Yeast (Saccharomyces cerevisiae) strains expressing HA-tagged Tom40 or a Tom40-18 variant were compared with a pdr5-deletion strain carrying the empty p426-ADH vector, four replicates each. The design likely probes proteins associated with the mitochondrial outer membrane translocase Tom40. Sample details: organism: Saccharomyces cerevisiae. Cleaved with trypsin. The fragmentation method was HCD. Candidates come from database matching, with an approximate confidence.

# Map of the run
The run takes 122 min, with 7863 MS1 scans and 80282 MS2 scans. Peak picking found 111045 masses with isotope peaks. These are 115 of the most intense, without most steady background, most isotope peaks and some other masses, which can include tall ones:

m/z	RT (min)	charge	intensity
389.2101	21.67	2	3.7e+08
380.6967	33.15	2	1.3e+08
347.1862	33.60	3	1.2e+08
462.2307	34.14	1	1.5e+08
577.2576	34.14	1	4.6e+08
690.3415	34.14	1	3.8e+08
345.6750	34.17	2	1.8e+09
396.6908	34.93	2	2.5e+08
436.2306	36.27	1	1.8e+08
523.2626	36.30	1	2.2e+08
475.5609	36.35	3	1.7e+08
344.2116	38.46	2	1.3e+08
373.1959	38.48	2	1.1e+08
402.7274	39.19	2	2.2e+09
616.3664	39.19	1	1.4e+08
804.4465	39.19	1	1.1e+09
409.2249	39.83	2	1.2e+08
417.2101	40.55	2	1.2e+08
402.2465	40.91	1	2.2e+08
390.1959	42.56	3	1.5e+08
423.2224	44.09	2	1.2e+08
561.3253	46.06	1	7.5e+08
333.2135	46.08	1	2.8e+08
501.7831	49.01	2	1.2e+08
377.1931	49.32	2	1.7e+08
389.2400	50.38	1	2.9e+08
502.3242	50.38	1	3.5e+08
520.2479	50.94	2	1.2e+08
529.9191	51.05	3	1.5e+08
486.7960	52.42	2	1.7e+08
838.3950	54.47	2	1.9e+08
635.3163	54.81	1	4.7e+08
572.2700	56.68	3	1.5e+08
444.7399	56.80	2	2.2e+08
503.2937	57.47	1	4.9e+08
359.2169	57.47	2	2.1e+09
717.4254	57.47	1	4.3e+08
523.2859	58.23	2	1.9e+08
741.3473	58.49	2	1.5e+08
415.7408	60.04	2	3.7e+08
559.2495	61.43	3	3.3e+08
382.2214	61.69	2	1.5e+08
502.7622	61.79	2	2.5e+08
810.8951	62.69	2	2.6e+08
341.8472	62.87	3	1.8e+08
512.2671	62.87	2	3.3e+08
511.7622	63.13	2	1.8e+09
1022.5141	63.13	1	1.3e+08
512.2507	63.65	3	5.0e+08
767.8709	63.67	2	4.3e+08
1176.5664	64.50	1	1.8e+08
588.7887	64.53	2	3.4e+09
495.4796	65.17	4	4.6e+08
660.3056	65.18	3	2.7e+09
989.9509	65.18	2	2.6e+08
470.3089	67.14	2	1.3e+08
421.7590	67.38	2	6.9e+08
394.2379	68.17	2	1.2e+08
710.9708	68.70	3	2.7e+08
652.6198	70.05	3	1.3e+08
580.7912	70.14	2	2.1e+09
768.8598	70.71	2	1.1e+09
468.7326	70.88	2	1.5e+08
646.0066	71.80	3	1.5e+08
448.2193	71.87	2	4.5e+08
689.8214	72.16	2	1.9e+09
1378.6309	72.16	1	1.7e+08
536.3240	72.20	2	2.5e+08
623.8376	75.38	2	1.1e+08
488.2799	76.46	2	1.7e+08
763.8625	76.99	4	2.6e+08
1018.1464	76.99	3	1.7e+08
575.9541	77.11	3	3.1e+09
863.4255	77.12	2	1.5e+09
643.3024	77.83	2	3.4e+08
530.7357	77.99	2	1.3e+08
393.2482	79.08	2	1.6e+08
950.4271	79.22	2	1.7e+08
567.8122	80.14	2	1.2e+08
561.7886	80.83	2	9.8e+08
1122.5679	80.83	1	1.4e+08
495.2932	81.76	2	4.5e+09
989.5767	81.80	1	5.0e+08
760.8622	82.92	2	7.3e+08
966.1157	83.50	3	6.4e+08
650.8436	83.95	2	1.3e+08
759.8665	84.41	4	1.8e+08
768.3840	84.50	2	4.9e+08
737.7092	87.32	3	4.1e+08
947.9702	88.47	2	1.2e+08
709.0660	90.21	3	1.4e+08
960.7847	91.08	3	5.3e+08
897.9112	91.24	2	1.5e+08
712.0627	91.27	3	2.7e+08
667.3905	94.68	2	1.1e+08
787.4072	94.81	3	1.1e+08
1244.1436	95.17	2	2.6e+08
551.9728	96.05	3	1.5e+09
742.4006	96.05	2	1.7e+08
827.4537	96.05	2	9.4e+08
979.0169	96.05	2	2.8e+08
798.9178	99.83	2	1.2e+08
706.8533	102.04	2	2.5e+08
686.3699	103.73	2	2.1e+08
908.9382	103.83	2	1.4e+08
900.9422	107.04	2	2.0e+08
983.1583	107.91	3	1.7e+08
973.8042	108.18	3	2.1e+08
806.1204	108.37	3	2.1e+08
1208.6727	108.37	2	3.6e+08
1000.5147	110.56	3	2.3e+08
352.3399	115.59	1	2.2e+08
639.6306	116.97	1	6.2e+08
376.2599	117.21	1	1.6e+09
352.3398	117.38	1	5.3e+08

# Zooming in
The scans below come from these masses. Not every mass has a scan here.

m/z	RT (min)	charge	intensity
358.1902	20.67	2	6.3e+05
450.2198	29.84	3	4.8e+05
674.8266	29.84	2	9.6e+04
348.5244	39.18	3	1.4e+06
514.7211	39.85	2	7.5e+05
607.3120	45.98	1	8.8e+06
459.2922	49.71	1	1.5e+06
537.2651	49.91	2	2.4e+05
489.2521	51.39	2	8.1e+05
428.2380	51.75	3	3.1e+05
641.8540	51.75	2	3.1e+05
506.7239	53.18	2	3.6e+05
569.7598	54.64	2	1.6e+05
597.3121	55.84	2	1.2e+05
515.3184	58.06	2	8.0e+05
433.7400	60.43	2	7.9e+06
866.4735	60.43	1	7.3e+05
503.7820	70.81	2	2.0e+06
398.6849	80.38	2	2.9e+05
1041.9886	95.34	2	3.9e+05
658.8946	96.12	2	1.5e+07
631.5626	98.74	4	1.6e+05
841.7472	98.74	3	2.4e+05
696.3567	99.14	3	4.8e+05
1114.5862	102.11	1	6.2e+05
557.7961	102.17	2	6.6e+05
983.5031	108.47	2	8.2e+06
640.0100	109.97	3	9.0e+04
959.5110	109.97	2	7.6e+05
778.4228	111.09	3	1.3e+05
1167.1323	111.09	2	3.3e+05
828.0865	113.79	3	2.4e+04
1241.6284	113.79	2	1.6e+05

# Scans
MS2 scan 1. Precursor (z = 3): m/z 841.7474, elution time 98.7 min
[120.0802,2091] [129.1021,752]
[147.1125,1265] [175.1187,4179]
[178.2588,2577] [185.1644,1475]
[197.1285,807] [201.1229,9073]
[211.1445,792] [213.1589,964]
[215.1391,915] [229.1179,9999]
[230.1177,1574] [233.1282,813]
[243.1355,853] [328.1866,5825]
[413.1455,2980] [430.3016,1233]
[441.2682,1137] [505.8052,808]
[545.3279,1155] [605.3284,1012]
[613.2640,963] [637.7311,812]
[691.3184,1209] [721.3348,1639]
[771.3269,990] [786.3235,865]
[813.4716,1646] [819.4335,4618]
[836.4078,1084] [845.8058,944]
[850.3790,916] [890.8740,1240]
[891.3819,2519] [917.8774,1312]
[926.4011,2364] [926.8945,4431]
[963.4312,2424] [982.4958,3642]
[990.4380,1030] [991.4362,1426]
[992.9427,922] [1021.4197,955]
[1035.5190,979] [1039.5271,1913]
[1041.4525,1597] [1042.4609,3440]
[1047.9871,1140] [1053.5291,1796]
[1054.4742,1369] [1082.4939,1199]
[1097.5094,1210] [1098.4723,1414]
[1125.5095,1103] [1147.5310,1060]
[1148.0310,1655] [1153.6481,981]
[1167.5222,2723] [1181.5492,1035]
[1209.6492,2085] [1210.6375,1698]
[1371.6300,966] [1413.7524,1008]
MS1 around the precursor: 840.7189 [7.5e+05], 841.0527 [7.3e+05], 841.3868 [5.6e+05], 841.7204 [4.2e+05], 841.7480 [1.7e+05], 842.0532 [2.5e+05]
Plausible peptides: {"DRNFSATGNFGFGIDEHIDLGIK": "90%"}
Assigned peaks: 120.0802 immonium F, 129.1021 y1-H2O, 147.1125 y1, 430.3016 y4, 545.3279 y5, 605.3284 y11(2+), 691.3184 b6, 963.4312 b9, 1039.5271 y9, 1167.5222 b11, 1209.6492 y11, 1371.6300 b13, 1413.7524 y13

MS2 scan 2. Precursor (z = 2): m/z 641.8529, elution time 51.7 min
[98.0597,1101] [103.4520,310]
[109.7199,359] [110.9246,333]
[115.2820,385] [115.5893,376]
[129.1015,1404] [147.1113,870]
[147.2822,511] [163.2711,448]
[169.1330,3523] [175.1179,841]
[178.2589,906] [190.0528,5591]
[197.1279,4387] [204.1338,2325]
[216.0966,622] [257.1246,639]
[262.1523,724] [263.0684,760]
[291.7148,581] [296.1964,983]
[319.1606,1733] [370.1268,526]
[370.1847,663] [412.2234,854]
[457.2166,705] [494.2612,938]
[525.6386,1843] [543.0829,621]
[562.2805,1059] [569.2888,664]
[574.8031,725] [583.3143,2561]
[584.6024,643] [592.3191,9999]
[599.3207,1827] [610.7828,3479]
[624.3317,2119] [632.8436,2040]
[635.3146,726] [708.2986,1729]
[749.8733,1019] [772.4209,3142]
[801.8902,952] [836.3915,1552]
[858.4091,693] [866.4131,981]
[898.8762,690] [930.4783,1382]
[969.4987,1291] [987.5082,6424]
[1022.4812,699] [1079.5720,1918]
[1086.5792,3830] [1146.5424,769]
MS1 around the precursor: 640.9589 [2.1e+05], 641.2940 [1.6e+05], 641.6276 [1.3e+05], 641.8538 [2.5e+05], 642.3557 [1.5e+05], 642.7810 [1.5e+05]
Plausible peptides: {"VPVGGTPIKDN[Deamidated]GK": "99%"}
Assigned peaks: 129.1015 y1-H2O, 147.1113 y1, 169.1330 a2, 197.1279 b2, 204.1338 y2, 216.0966 int(GGT), 296.1964 b3, 319.1606 y3, 494.2612 y10(2+), 562.2805 y5, 569.2888 int(PIKDN[Deamidated]), 583.3143 y12-H2O(2+), 592.3191 y12(2+), 632.8436 prec-H2O(2+), 772.4209 y7, 930.4783 y9, 969.4987 y10-H2O, 987.5082 y10, 1079.5720 b11, 1086.5792 y11

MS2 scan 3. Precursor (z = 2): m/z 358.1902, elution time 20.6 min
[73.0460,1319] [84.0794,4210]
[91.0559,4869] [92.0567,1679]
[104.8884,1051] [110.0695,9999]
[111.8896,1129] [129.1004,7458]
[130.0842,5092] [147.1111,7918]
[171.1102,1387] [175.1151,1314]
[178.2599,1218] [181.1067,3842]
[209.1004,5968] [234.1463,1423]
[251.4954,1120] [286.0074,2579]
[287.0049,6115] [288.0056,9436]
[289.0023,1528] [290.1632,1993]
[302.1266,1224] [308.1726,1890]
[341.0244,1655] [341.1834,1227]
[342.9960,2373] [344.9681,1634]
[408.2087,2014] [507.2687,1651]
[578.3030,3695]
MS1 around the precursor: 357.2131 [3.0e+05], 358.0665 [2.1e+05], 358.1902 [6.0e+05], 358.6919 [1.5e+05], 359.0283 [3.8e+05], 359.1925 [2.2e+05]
Plausible peptides: {"HAVSSSK": "99%"}
Assigned peaks: 84.0794 immonium K-NH3, 110.0695 immonium H, 129.1004 y1-H2O, 130.0842 y1-NH3, 147.1111 y1, 171.1102 int(AV), 181.1067 a2, 209.1004 b2, 234.1463 y2, 290.1632 b3-H2O, 308.1726 b3, 408.2087 y4, 507.2687 y5, 578.3030 y6

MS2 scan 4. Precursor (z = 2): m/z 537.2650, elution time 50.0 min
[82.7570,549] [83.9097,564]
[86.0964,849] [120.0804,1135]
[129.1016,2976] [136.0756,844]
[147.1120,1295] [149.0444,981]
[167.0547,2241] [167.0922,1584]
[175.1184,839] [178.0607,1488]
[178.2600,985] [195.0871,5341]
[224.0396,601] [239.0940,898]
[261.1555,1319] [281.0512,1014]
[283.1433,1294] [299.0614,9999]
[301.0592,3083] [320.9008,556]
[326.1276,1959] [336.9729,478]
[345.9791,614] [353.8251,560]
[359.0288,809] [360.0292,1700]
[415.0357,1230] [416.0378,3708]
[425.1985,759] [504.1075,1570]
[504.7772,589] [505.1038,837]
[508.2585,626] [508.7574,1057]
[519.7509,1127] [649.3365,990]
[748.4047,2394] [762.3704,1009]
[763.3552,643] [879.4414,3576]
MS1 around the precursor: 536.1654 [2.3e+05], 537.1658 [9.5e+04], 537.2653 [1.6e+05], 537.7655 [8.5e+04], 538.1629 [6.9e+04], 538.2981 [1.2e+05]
Plausible peptides: {"GHMVC[+71.0371]TLNK": "90%"}
Assigned peaks: 86.0964 immonium L/I, 129.1016 y1-H2O, 147.1120 y1, 167.0922 a2, 195.0871 b2, 261.1555 y2, 326.1276 b3, 425.1985 b4, 508.7574 y8(2+), 649.3365 y5, 748.4047 y6, 879.4414 y7

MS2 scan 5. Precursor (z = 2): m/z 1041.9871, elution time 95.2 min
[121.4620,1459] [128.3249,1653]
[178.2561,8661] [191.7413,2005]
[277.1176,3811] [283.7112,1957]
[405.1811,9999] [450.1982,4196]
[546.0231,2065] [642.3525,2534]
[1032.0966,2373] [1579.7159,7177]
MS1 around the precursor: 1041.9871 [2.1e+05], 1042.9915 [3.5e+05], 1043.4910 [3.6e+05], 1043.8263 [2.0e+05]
Plausible peptides: {"FEQVPDSLDDQIFVC[+71.0371]EK": "90%"}
Assigned peaks: 277.1176 b2, 405.1811 b3, 450.1982 y3, 1579.7159 y13

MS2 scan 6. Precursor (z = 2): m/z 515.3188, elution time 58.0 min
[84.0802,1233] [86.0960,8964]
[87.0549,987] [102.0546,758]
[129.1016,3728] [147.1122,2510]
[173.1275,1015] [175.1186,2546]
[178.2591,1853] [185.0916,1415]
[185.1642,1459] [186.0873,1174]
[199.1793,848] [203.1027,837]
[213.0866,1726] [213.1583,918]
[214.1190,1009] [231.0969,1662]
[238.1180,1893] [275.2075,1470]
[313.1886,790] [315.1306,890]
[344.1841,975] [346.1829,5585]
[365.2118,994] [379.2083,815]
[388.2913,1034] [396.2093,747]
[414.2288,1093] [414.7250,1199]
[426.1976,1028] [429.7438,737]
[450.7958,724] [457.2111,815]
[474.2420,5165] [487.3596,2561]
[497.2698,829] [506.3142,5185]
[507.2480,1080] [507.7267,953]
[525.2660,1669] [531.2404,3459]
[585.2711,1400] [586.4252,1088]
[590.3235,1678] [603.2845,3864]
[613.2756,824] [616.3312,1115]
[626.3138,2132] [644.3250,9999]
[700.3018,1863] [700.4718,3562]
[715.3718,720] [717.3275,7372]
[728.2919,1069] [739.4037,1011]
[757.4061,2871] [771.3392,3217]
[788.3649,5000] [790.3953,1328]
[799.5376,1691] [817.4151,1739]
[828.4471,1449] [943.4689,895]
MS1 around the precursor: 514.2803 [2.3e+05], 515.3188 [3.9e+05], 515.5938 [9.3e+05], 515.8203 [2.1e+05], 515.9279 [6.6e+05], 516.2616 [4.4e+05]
Plausible peptides: {"ETVNVVLKK": "99%"}
Assigned peaks: 84.0802 immonium K-NH3, 86.0960 immonium L/I, 87.0549 immonium N, 102.0546 a1, 129.1016 y1-H2O, 147.1122 y1, 203.1027 a2, 213.0866 b2-H2O, 231.0969 b2, 275.2075 y2, 313.1886 int(VNV), 388.2913 y3, 426.1976 b4-H2O, 450.7958 y8(2+), 487.3596 y4, 506.3142 prec-H2O(2+), 525.2660 b5-H2O, 586.4252 y5, 700.4718 y6, 799.5376 y7

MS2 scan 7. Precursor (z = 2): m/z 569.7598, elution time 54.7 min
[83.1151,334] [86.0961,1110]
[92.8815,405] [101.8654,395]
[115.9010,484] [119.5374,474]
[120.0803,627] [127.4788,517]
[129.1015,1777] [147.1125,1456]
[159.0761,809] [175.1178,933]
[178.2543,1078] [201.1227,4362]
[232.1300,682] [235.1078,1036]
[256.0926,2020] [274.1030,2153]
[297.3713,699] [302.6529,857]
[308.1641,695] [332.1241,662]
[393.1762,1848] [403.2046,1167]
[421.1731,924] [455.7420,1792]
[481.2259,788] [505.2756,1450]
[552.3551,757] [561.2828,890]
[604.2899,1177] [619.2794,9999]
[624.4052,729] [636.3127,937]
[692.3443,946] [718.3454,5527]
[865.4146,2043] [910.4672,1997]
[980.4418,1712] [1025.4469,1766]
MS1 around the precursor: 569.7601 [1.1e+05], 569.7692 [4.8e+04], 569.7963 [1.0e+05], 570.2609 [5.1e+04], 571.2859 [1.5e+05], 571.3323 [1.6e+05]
Plausible peptides: {"ASDFVSENNR": "99%"}
Assigned peaks: 120.0803 immonium F, 159.0761 b2, 175.1178 y1, 256.0926 b3-H2O, 274.1030 b3, 393.1762 a4, 403.2046 y3, 421.1731 b4, 619.2794 y5, 718.3454 y6, 865.4146 y7, 980.4418 y8

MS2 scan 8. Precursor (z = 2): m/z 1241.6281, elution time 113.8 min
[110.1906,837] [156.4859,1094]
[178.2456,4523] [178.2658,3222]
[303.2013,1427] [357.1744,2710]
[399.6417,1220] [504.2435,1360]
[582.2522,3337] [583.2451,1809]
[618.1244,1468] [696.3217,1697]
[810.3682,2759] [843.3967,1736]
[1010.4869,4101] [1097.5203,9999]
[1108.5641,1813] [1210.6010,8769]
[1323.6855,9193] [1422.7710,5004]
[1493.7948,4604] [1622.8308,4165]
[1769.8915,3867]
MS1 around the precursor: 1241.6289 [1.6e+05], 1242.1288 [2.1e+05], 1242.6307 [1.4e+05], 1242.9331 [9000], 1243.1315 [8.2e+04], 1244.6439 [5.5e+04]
Plausible peptides: {"ENLNELFEAVLISSLTSGEFNR": "90%"}
Assigned peaks: 357.1744 b3, 504.2435 int(NELF), 582.2522 b5-H2O, 696.3217 b6-NH3, 810.3682 y7, 843.3967 b7-NH3, 1010.4869 y9, 1097.5203 y10, 1210.6010 y11, 1323.6855 y12, 1422.7710 y13, 1493.7948 y14, 1622.8308 y15, 1769.8915 y16

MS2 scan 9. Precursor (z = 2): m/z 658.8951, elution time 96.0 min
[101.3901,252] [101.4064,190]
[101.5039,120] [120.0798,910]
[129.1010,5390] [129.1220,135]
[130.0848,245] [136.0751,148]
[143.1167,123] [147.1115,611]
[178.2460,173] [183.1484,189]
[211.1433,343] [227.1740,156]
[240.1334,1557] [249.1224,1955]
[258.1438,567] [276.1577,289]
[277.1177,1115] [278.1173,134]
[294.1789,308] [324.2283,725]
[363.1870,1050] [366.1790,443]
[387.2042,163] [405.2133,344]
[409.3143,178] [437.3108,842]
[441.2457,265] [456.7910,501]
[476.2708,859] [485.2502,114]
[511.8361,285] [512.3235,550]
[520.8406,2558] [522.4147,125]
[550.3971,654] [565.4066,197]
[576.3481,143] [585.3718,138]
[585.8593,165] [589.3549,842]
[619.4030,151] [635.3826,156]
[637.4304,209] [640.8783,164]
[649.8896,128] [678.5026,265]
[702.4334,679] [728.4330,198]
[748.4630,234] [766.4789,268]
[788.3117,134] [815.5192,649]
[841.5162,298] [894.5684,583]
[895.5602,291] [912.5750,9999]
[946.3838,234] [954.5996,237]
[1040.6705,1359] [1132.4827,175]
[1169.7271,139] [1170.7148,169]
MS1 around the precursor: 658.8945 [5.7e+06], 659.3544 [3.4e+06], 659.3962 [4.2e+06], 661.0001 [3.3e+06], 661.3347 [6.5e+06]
Plausible peptides: {"FEKPLLLLSEK": "99%"}
Assigned peaks: 120.0798 immonium F, 129.1010 y1-H2O, 130.0848 y1-NH3, 147.1115 y1, 183.1484 int(PL-CO), 211.1433 int(PL), 227.1740 int(LL), 249.1224 a2, 258.1438 y2-H2O, 276.1577 y2, 277.1177 b2, 324.2283 int(PLL), 363.1870 y3, 387.2042 b3-H2O, 405.2133 b3, 437.3108 int(PLLL), 456.7910 y8(2+), 476.2708 y4, 511.8361 y9-H2O(2+), 520.8406 y9(2+), 550.3971 int(PLLLL), 589.3549 y5, 637.4304 int(PLLLLS), 649.8896 prec-H2O(2+), 702.4334 y6, 728.4330 b6, 815.5192 y7, 841.5162 b7, 894.5684 y8-H2O, 912.5750 y8, 954.5996 b8, 1040.6705 y9

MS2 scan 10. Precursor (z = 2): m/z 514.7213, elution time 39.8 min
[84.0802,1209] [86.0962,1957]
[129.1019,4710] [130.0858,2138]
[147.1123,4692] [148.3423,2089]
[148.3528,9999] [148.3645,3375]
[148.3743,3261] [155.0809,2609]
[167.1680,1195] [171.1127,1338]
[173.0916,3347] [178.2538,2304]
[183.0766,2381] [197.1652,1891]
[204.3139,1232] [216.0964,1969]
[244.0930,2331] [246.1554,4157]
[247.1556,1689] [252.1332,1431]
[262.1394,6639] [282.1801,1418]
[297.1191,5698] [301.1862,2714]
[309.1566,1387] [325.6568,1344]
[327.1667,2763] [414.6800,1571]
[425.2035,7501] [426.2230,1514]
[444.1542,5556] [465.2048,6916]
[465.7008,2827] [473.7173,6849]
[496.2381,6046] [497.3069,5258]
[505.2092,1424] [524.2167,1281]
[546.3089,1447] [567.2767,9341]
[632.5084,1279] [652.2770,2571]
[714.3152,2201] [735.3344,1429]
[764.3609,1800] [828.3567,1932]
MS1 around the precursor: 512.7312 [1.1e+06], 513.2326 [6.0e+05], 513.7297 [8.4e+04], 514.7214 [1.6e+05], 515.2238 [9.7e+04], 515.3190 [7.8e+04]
Plausible peptides: {"EANM[Oxidation]AAYDK": "99%"}
Assigned peaks: 84.0802 immonium K-NH3, 129.1019 y1-H2O, 130.0858 y1-NH3, 147.1123 y1, 173.0916 a2, 183.0766 b2-H2O, 262.1394 y2, 297.1191 b3-H2O, 414.6800 y7(2+), 425.2035 y3, 444.1542 b4-H2O, 496.2381 y4, 567.2767 y5, 714.3152 y6, 764.3609 y7-CH4SO, 828.3567 y7

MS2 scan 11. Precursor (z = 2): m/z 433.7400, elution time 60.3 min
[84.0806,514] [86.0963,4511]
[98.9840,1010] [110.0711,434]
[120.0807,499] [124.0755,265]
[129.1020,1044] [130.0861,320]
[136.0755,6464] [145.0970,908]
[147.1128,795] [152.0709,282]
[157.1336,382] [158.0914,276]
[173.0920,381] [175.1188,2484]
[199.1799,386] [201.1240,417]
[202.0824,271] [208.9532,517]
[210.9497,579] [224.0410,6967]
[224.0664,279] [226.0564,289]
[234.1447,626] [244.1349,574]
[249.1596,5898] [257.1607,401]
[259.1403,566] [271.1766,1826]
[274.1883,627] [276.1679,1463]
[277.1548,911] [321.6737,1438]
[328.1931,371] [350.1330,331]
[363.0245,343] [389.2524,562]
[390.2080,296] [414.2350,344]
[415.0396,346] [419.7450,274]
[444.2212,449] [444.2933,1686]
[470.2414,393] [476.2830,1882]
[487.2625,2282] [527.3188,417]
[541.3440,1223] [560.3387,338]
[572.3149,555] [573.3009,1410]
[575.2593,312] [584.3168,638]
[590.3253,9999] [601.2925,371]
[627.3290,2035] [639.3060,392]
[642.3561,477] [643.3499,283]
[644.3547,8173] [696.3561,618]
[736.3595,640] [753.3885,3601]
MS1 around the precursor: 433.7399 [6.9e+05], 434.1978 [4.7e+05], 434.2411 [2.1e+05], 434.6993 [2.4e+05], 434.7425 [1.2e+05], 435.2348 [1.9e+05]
Plausible peptides: {"LYNSLTR": "99%"}
Assigned peaks: 86.0963 immonium L/I, 136.0755 immonium Y, 158.0914 y1-NH3, 175.1188 y1, 201.1240 int(SL), 202.0824 int(NS), 249.1596 a2, 276.1679 y2, 277.1548 b2, 389.2524 y3, 476.2830 y4, 572.3149 y5-H2O, 573.3009 b5-H2O, 590.3253 y5, 736.3595 y6-NH3, 753.3885 y6

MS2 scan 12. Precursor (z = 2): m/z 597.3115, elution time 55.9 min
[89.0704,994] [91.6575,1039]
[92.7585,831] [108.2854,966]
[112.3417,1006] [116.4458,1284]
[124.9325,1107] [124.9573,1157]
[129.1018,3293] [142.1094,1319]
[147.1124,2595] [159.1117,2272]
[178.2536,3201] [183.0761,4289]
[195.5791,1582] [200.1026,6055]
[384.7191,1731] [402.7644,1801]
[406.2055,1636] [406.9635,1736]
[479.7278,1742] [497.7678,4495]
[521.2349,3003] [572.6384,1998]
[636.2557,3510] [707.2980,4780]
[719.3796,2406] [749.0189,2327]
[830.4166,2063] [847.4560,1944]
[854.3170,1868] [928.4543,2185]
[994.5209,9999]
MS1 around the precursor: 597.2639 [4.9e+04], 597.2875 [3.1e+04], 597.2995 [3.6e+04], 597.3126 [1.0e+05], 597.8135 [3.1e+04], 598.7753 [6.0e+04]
Plausible peptides: {"AQFQELDSKK": "80%"}
Assigned peaks: 129.1018 y1-H2O, 147.1124 y1, 183.0761 b2-NH3, 200.1026 b2, 497.7678 y8(2+), 719.3796 y6, 830.4166 y7-NH3, 847.4560 y7, 994.5209 y8

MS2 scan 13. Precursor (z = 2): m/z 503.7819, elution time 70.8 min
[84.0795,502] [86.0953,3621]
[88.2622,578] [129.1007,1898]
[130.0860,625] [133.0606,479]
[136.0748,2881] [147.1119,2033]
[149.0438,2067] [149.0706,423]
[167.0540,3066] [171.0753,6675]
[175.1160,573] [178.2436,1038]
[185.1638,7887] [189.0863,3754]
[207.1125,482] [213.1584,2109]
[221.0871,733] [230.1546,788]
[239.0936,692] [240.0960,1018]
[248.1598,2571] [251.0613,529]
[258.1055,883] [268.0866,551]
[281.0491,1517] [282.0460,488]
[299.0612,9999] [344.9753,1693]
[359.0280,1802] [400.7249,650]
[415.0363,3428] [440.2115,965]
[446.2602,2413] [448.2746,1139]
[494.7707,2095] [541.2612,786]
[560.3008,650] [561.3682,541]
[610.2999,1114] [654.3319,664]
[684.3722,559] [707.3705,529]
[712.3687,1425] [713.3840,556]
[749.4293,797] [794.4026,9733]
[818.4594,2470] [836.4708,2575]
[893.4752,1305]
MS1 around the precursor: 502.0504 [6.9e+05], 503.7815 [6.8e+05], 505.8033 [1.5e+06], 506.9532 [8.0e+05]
Plausible peptides: {"LVSFNPTTK": "99%"}
Assigned peaks: 84.0795 immonium K-NH3, 86.0953 immonium L/I, 129.1007 y1-H2O, 130.0860 y1-NH3, 147.1119 y1, 185.1638 a2, 213.1584 b2, 248.1598 y2, 446.2602 y4, 494.7707 prec-H2O(2+), 560.3008 y5, 707.3705 y6, 794.4026 y7, 893.4752 y8

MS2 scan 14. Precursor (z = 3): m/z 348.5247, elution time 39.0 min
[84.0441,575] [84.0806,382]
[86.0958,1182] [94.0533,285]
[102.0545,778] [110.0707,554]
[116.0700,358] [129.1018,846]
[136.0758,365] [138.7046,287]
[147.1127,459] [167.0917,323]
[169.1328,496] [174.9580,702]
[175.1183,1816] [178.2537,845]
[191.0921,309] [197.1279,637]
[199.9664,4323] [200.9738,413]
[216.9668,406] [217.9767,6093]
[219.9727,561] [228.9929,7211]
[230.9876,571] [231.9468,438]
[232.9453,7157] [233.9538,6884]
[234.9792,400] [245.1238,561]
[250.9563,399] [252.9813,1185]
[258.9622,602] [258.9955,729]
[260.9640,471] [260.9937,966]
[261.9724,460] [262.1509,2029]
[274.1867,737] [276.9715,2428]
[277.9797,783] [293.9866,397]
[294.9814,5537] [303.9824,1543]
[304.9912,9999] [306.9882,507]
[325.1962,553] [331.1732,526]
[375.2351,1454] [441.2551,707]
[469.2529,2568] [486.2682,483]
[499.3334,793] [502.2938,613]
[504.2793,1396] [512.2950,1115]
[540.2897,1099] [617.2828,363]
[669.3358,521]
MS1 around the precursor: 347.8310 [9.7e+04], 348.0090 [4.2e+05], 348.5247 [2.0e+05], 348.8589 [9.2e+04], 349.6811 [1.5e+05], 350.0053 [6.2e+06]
Plausible peptides: {"RPASGAEISR": "99%"}
Assigned peaks: 84.0441 immonium E-H2O, 86.0958 immonium L/I, 102.0545 immonium E, 175.1183 y1, 245.1238 y2-NH3, 262.1509 y2, 325.1962 b3, 375.2351 y3, 441.2551 a5, 469.2529 b5, 486.2682 y4-H2O, 504.2793 y4, 512.2950 a6, 540.2897 b6, 669.3358 b7

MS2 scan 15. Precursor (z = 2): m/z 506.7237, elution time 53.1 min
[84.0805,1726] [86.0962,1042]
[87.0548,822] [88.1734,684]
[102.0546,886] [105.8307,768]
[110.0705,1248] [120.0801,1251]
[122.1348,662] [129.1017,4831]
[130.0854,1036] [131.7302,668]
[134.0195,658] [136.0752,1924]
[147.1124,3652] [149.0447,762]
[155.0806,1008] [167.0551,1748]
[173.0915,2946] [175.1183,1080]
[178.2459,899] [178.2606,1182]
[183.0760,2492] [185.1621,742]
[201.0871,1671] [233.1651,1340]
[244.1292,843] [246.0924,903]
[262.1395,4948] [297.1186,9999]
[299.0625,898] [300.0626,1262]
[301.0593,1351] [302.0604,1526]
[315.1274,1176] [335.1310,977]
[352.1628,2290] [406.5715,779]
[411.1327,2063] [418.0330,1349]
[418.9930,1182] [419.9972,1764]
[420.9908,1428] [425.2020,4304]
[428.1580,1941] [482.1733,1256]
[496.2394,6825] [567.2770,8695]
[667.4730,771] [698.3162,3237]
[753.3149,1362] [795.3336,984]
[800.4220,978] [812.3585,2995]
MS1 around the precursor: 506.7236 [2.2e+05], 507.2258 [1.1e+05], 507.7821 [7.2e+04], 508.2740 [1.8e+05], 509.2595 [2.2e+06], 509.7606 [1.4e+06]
Against scan 10, this peptide measures about 16.00 Da lighter. Shared peaks include scan 10's y1, y2, y3, y4 and y5. Shifted by that mass: scan 10's y6 to 698.3162, y7 to 812.3585.
Plausible peptides: {"EANMAAYDK": "99%"}
Assigned peaks: 84.0805 immonium K-NH3, 87.0548 immonium N, 102.0546 a1, 129.1017 y1-H2O, 130.0854 y1-NH3, 136.0752 immonium Y, 147.1124 y1, 173.0915 a2, 183.0760 b2-H2O, 201.0871 b2, 244.1292 y2-H2O, 246.0924 int(NM), 262.1395 y2, 297.1186 b3-H2O, 315.1274 b3, 425.2020 y3, 428.1580 b4-H2O, 496.2394 y4, 567.2770 y5, 698.3162 y6, 795.3336 y7-NH3, 812.3585 y7

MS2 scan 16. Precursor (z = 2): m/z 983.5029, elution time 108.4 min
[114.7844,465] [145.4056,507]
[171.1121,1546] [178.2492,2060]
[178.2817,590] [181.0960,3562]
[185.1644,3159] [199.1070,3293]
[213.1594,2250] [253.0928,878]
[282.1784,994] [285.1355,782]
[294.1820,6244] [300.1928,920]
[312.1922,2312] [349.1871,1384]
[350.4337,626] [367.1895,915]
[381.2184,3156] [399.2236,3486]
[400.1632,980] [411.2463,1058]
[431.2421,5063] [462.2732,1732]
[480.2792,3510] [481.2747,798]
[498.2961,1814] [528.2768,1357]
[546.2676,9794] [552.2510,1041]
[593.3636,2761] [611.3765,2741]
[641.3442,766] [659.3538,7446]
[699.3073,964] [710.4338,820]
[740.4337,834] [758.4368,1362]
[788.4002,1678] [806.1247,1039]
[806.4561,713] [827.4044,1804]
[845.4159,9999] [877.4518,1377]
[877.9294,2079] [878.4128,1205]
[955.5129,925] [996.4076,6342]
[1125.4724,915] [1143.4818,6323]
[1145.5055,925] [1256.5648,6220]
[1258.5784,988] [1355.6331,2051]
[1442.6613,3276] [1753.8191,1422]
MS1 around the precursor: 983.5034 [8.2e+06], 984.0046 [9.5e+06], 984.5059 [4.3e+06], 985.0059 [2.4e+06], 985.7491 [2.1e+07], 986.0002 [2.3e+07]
Plausible peptides: {"VLPTLSVLFC[+47.9847]GEIDHFK": "40%"}
Assigned peaks: 171.1121 int(PT-CO), 181.0960 int(PT-H2O), 185.1644 a2, 199.1070 int(PT), 213.1594 b2, 253.0928 int(DH), 285.1355 int(HF), 294.1820 y2, 300.1928 int(LSV), 312.1922 int(LPT), 399.2236 int(PTLS), 400.1632 int(DHF), 431.2421 y3, 498.2961 int(PTLSV), 546.2676 y4, 593.3636 b6-H2O, 611.3765 b6, 641.3442 y5-H2O, 659.3538 y5, 710.4338 b7, 788.4002 y6, 827.4044 y7-H2O, 845.4159 y7, 996.4076 y8, 1125.4724 y9-H2O, 1143.4818 y9, 1256.5648 y10, 1355.6331 y11, 1442.6613 y12

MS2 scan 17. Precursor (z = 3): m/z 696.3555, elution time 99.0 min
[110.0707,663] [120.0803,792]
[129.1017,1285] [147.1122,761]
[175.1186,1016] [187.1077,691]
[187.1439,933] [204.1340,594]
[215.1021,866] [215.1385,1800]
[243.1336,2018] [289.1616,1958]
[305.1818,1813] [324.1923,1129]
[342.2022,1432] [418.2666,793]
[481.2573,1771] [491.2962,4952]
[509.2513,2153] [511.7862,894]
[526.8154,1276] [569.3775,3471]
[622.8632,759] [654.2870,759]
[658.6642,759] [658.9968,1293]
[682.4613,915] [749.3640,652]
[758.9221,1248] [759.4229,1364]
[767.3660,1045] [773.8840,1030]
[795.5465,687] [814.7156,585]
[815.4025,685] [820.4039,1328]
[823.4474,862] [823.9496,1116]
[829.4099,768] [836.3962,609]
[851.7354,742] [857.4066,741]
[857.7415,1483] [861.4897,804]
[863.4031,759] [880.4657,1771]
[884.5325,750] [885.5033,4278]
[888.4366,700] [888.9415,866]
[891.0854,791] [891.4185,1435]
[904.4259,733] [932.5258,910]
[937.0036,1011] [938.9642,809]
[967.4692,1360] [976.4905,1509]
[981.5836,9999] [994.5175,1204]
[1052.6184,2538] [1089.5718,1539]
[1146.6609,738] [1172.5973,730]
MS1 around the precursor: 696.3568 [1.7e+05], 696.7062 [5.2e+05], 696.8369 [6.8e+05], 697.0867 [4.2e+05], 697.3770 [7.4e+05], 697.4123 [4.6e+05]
Plausible peptides: {"IPTTQGPDIFLHLYSN[Deamidated]NR": "85%"}
Assigned peaks: 110.0707 immonium H, 120.0803 immonium F, 175.1186 y1, 289.1616 y2, 654.2870 y5, 658.6642 y17(3+), 658.9968 y17(3+) 13C, 767.3660 y6, 773.8840 y13(2+), 888.4366 y15(2+), 888.9415 y15(2+) 13C, 904.4259 y7, 938.9642 y16(2+)

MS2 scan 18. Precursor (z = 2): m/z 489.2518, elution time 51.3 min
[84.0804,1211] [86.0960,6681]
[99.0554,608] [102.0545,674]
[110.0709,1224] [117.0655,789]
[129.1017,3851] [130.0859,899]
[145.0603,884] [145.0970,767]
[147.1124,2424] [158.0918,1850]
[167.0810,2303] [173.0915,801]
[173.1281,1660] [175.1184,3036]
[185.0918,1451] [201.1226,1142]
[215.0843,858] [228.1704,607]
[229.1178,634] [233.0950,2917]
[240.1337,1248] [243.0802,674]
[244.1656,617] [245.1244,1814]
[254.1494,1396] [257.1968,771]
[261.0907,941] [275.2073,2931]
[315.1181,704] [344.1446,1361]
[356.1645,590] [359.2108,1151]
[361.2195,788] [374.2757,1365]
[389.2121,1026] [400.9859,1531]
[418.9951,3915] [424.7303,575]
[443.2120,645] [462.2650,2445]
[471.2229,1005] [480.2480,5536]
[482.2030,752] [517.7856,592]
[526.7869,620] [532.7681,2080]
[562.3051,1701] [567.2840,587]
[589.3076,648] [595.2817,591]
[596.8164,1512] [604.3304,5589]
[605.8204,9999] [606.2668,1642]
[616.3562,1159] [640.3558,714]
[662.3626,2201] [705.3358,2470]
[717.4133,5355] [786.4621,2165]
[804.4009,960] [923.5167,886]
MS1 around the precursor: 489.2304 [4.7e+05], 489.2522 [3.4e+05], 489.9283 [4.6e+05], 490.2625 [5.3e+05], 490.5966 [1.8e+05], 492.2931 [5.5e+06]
Plausible peptides: {"EMIDDVKK": "99%"}
Assigned peaks: 84.0804 immonium K-NH3, 86.0960 immonium L/I, 102.0545 a1, 129.1017 y1-H2O, 130.0859 y1-NH3, 147.1124 y1, 233.0950 a2, 243.0802 b2-H2O, 257.1968 y2-H2O, 261.0907 b2, 275.2073 y2, 344.1446 int(IDD), 356.1645 b3-H2O, 359.2108 y6(2+), 374.2757 y3, 424.7303 y7(2+), 443.2120 int(IDDV), 480.2480 prec-H2O(2+), 604.3304 y5, 717.4133 y6

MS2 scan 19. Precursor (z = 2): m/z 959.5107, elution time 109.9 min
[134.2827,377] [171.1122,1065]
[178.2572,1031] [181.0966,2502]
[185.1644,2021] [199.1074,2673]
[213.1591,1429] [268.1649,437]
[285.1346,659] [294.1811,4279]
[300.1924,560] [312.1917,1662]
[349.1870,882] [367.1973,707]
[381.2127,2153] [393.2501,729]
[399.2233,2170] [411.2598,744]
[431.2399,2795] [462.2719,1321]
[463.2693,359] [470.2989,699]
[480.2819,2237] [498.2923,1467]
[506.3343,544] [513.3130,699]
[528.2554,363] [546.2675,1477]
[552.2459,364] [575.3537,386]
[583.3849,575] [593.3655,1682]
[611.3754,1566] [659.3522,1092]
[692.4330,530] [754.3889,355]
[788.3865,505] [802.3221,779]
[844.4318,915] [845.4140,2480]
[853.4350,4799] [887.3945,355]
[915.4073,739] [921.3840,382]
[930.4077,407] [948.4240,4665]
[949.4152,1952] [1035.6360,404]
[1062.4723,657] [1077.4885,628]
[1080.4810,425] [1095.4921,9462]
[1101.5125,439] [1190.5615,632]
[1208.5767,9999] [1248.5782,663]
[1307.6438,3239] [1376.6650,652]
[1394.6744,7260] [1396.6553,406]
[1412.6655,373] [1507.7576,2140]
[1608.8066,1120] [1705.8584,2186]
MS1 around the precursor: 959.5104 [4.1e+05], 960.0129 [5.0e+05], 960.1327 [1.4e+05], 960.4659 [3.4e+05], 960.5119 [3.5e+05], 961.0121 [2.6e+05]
Plausible peptides: {"VLPTLSVLFCGEIDHFK": "90%"}
Assigned peaks: 171.1122 int(PT-CO), 181.0966 int(PT-H2O), 185.1644 a2, 199.1074 int(PT), 213.1591 b2, 285.1346 int(HF), 294.1811 y2, 300.1924 int(LSV), 312.1917 int(LPT), 393.2501 b4-H2O, 399.2233 int(PTLS), 411.2598 b4, 431.2399 y3, 498.2923 int(PTLSV), 506.3343 b5-H2O, 528.2554 y4-H2O, 546.2675 y4, 583.3849 a6, 593.3655 b6-H2O, 611.3754 b6, 659.3522 y5, 692.4330 b7-H2O, 754.3889 y13(2+), 788.3865 y6, 844.4318 y15-H2O(2+), 845.4140 y7, 853.4350 y15(2+), 930.4077 y8-H2O, 948.4240 y8, 1077.4885 y9-H2O, 1095.4921 y9, 1190.5615 y10-H2O, 1208.5767 y10, 1307.6438 y11, 1376.6650 y12-H2O, 1394.6744 y12, 1507.7576 y13, 1608.8066 y14, 1705.8584 y15

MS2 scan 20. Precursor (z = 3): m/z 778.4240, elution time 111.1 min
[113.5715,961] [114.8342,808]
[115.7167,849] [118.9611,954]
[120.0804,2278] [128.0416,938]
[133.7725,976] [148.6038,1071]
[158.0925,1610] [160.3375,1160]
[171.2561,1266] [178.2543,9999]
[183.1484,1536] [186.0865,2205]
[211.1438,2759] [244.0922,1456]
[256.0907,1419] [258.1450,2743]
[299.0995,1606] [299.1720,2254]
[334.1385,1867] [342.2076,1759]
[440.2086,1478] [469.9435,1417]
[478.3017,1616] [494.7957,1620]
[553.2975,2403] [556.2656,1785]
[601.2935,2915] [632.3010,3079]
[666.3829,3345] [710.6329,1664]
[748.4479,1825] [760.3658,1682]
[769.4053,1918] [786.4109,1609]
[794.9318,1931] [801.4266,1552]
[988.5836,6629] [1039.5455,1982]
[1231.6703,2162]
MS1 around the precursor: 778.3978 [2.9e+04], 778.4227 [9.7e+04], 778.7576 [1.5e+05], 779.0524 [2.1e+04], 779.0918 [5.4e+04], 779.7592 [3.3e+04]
Plausible peptides: {"NAIDFAIPLFNEPQTALLFAK": "90%"}
Assigned peaks: 120.0804 immonium F, 158.0925 a2, 186.0865 b2, 299.1720 b3, 334.1385 int(DFA), 478.3017 y4, 494.7957 y9(2+), 601.2935 int(PLFNE), 632.3010 b6, 794.9318 y14(2+), 988.5836 y9, 1231.6703 y11

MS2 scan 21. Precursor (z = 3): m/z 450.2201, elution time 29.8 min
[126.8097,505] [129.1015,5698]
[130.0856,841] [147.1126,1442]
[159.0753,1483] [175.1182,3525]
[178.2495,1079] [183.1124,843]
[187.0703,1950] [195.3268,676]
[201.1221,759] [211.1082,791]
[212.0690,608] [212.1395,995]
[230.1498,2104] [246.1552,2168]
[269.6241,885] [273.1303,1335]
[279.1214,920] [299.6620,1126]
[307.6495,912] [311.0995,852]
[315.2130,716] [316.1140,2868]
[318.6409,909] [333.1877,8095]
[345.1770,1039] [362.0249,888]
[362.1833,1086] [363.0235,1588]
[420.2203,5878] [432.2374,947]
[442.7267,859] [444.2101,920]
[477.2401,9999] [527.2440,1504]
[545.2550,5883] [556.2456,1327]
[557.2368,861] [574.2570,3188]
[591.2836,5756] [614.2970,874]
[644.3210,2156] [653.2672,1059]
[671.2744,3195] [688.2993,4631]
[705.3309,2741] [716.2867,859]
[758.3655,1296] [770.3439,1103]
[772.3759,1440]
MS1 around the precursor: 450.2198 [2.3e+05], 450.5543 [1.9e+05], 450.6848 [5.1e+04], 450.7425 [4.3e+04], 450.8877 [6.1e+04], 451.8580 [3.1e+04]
Plausible peptides: {"TKDAEVNNGSSAR": "99%"}
Assigned peaks: 159.0753 int(SA), 175.1182 y1, 187.0703 int(DA), 212.1395 b2-H2O, 230.1498 b2, 246.1552 y2, 273.1303 b5(2+), 316.1140 int(DAE), 333.1877 y3, 345.1770 b3, 420.2203 y4, 444.2101 prec-H2O(3+), 477.2401 y5, 527.2440 b5-H2O, 545.2550 b5, 574.2570 y6-NH3, 591.2836 y6, 644.3210 b6, 688.2993 y7-NH3, 705.3309 y7, 758.3655 b7

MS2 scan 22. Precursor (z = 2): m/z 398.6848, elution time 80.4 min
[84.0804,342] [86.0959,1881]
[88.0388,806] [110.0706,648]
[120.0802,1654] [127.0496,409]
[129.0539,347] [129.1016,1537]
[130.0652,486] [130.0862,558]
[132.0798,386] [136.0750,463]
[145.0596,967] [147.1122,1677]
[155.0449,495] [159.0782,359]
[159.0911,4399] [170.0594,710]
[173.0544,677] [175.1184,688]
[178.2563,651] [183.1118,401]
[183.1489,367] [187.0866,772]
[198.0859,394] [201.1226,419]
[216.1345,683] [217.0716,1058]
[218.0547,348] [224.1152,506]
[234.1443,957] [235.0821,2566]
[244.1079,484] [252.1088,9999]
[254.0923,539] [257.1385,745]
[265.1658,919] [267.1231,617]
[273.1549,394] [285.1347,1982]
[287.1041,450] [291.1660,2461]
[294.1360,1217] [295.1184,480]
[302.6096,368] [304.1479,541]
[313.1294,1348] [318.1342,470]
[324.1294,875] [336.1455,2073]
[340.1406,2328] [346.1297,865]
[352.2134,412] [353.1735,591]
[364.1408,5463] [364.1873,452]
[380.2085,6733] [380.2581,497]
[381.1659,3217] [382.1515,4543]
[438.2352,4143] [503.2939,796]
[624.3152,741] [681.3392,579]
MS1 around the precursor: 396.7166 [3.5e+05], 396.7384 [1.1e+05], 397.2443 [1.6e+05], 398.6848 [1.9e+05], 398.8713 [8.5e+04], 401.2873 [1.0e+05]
Plausible peptides: {"DGWFGSK": "99%"}
Assigned peaks: 84.0804 immonium K-NH3, 88.0388 a1, 120.0802 immonium F, 129.1016 y1-H2O, 130.0862 y1-NH3, 145.0596 a2, 147.1122 y1, 155.0449 b2-H2O, 159.0911 immonium W, 173.0544 b2, 216.1345 y2-H2O, 234.1443 y2, 273.1549 y3-H2O, 291.1660 y3, 304.1479 y5-NH3(2+), 438.2352 y4, 624.3152 y5, 681.3392 y6

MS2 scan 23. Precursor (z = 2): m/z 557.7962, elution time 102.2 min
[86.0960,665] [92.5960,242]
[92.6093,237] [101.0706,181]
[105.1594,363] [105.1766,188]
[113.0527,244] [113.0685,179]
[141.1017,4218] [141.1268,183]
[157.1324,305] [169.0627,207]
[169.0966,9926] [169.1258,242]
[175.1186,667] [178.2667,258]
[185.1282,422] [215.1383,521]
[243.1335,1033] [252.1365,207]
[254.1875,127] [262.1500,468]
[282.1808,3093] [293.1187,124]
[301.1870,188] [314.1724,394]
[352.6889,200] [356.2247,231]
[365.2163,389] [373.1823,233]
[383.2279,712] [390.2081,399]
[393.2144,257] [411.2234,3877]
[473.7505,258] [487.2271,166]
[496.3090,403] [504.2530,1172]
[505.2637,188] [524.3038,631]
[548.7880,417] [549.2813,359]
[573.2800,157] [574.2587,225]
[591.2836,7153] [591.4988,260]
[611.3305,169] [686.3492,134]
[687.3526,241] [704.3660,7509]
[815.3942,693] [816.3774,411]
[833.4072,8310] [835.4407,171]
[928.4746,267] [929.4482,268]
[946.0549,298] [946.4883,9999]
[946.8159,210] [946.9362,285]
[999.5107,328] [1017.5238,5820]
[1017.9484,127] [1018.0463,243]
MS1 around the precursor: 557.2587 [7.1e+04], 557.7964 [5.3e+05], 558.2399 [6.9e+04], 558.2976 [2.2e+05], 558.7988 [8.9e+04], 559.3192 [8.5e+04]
Plausible peptides: {"PALEISNQSR": "99%"}
Assigned peaks: 86.0960 immonium L/I, 101.0706 immonium Q, 141.1017 a2, 157.1324 int(AL-CO), 169.0966 b2, 175.1186 y1, 185.1282 int(AL), 215.1383 int(LE-CO), 243.1335 int(LE), 254.1875 a3, 262.1500 y2, 282.1808 b3, 314.1724 int(ALE), 352.6889 y6(2+), 373.1823 y3-NH3, 383.2279 a4, 390.2081 y3, 393.2144 b4-H2O, 411.2234 b4, 473.7505 y8(2+), 487.2271 y4-NH3, 496.3090 a5, 504.2530 y4, 524.3038 b5, 548.7880 prec-H2O(2+), 549.2813 prec-NH3(2+), 574.2587 y5-NH3, 591.2836 y5, 611.3305 b6, 686.3492 y6-H2O, 704.3660 y6, 815.3942 y7-H2O, 816.3774 y7-NH3, 833.4072 y7, 928.4746 y8-H2O, 946.4883 y8, 999.5107 y9-H2O, 1017.5238 y9

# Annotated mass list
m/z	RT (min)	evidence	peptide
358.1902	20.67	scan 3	HAVSSSK
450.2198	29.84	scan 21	TKDAEVNNGSSAR
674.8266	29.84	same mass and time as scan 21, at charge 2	TKDAEVNNGSSAR
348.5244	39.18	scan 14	RPASGAEISR
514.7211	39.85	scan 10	EANM[Oxidation]AAYDK
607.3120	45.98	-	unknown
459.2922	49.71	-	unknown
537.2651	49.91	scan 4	GHMVC[+71.0371]TLNK
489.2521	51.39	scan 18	EMIDDVKK
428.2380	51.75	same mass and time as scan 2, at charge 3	VPVGGTPIKDN[Deamidated]GK
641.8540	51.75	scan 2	VPVGGTPIKDN[Deamidated]GK
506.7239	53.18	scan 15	EANMAAYDK
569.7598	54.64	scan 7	ASDFVSENNR
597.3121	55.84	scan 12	AQFQELDSKK (uncertain)
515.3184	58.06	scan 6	ETVNVVLKK
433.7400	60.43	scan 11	LYNSLTR
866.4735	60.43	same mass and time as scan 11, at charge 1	LYNSLTR
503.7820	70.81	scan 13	LVSFNPTTK
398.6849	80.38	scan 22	DGWFGSK
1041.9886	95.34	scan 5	FEQVPDSLDDQIFVC[+71.0371]EK
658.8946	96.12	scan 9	FEKPLLLLSEK
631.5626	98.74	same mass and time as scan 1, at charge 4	DRNFSATGNFGFGIDEHIDLGIK
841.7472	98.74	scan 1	DRNFSATGNFGFGIDEHIDLGIK
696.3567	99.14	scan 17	IPTTQGPDIFLHLYSN[Deamidated]NR
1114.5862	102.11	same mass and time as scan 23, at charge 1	PALEISNQSR
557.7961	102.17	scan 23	PALEISNQSR
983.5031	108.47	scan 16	VLPTLSVLFC[+47.9847]GEIDHFK (only a guess)
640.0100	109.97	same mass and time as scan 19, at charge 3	VLPTLSVLFCGEIDHFK
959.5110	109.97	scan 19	VLPTLSVLFCGEIDHFK
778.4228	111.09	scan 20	NAIDFAIPLFNEPQTALLFAK
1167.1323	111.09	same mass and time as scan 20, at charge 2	NAIDFAIPLFNEPQTALLFAK
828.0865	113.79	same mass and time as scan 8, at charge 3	ENLNELFEAVLISSLTSGEFNR
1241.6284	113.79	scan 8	ENLNELFEAVLISSLTSGEFNR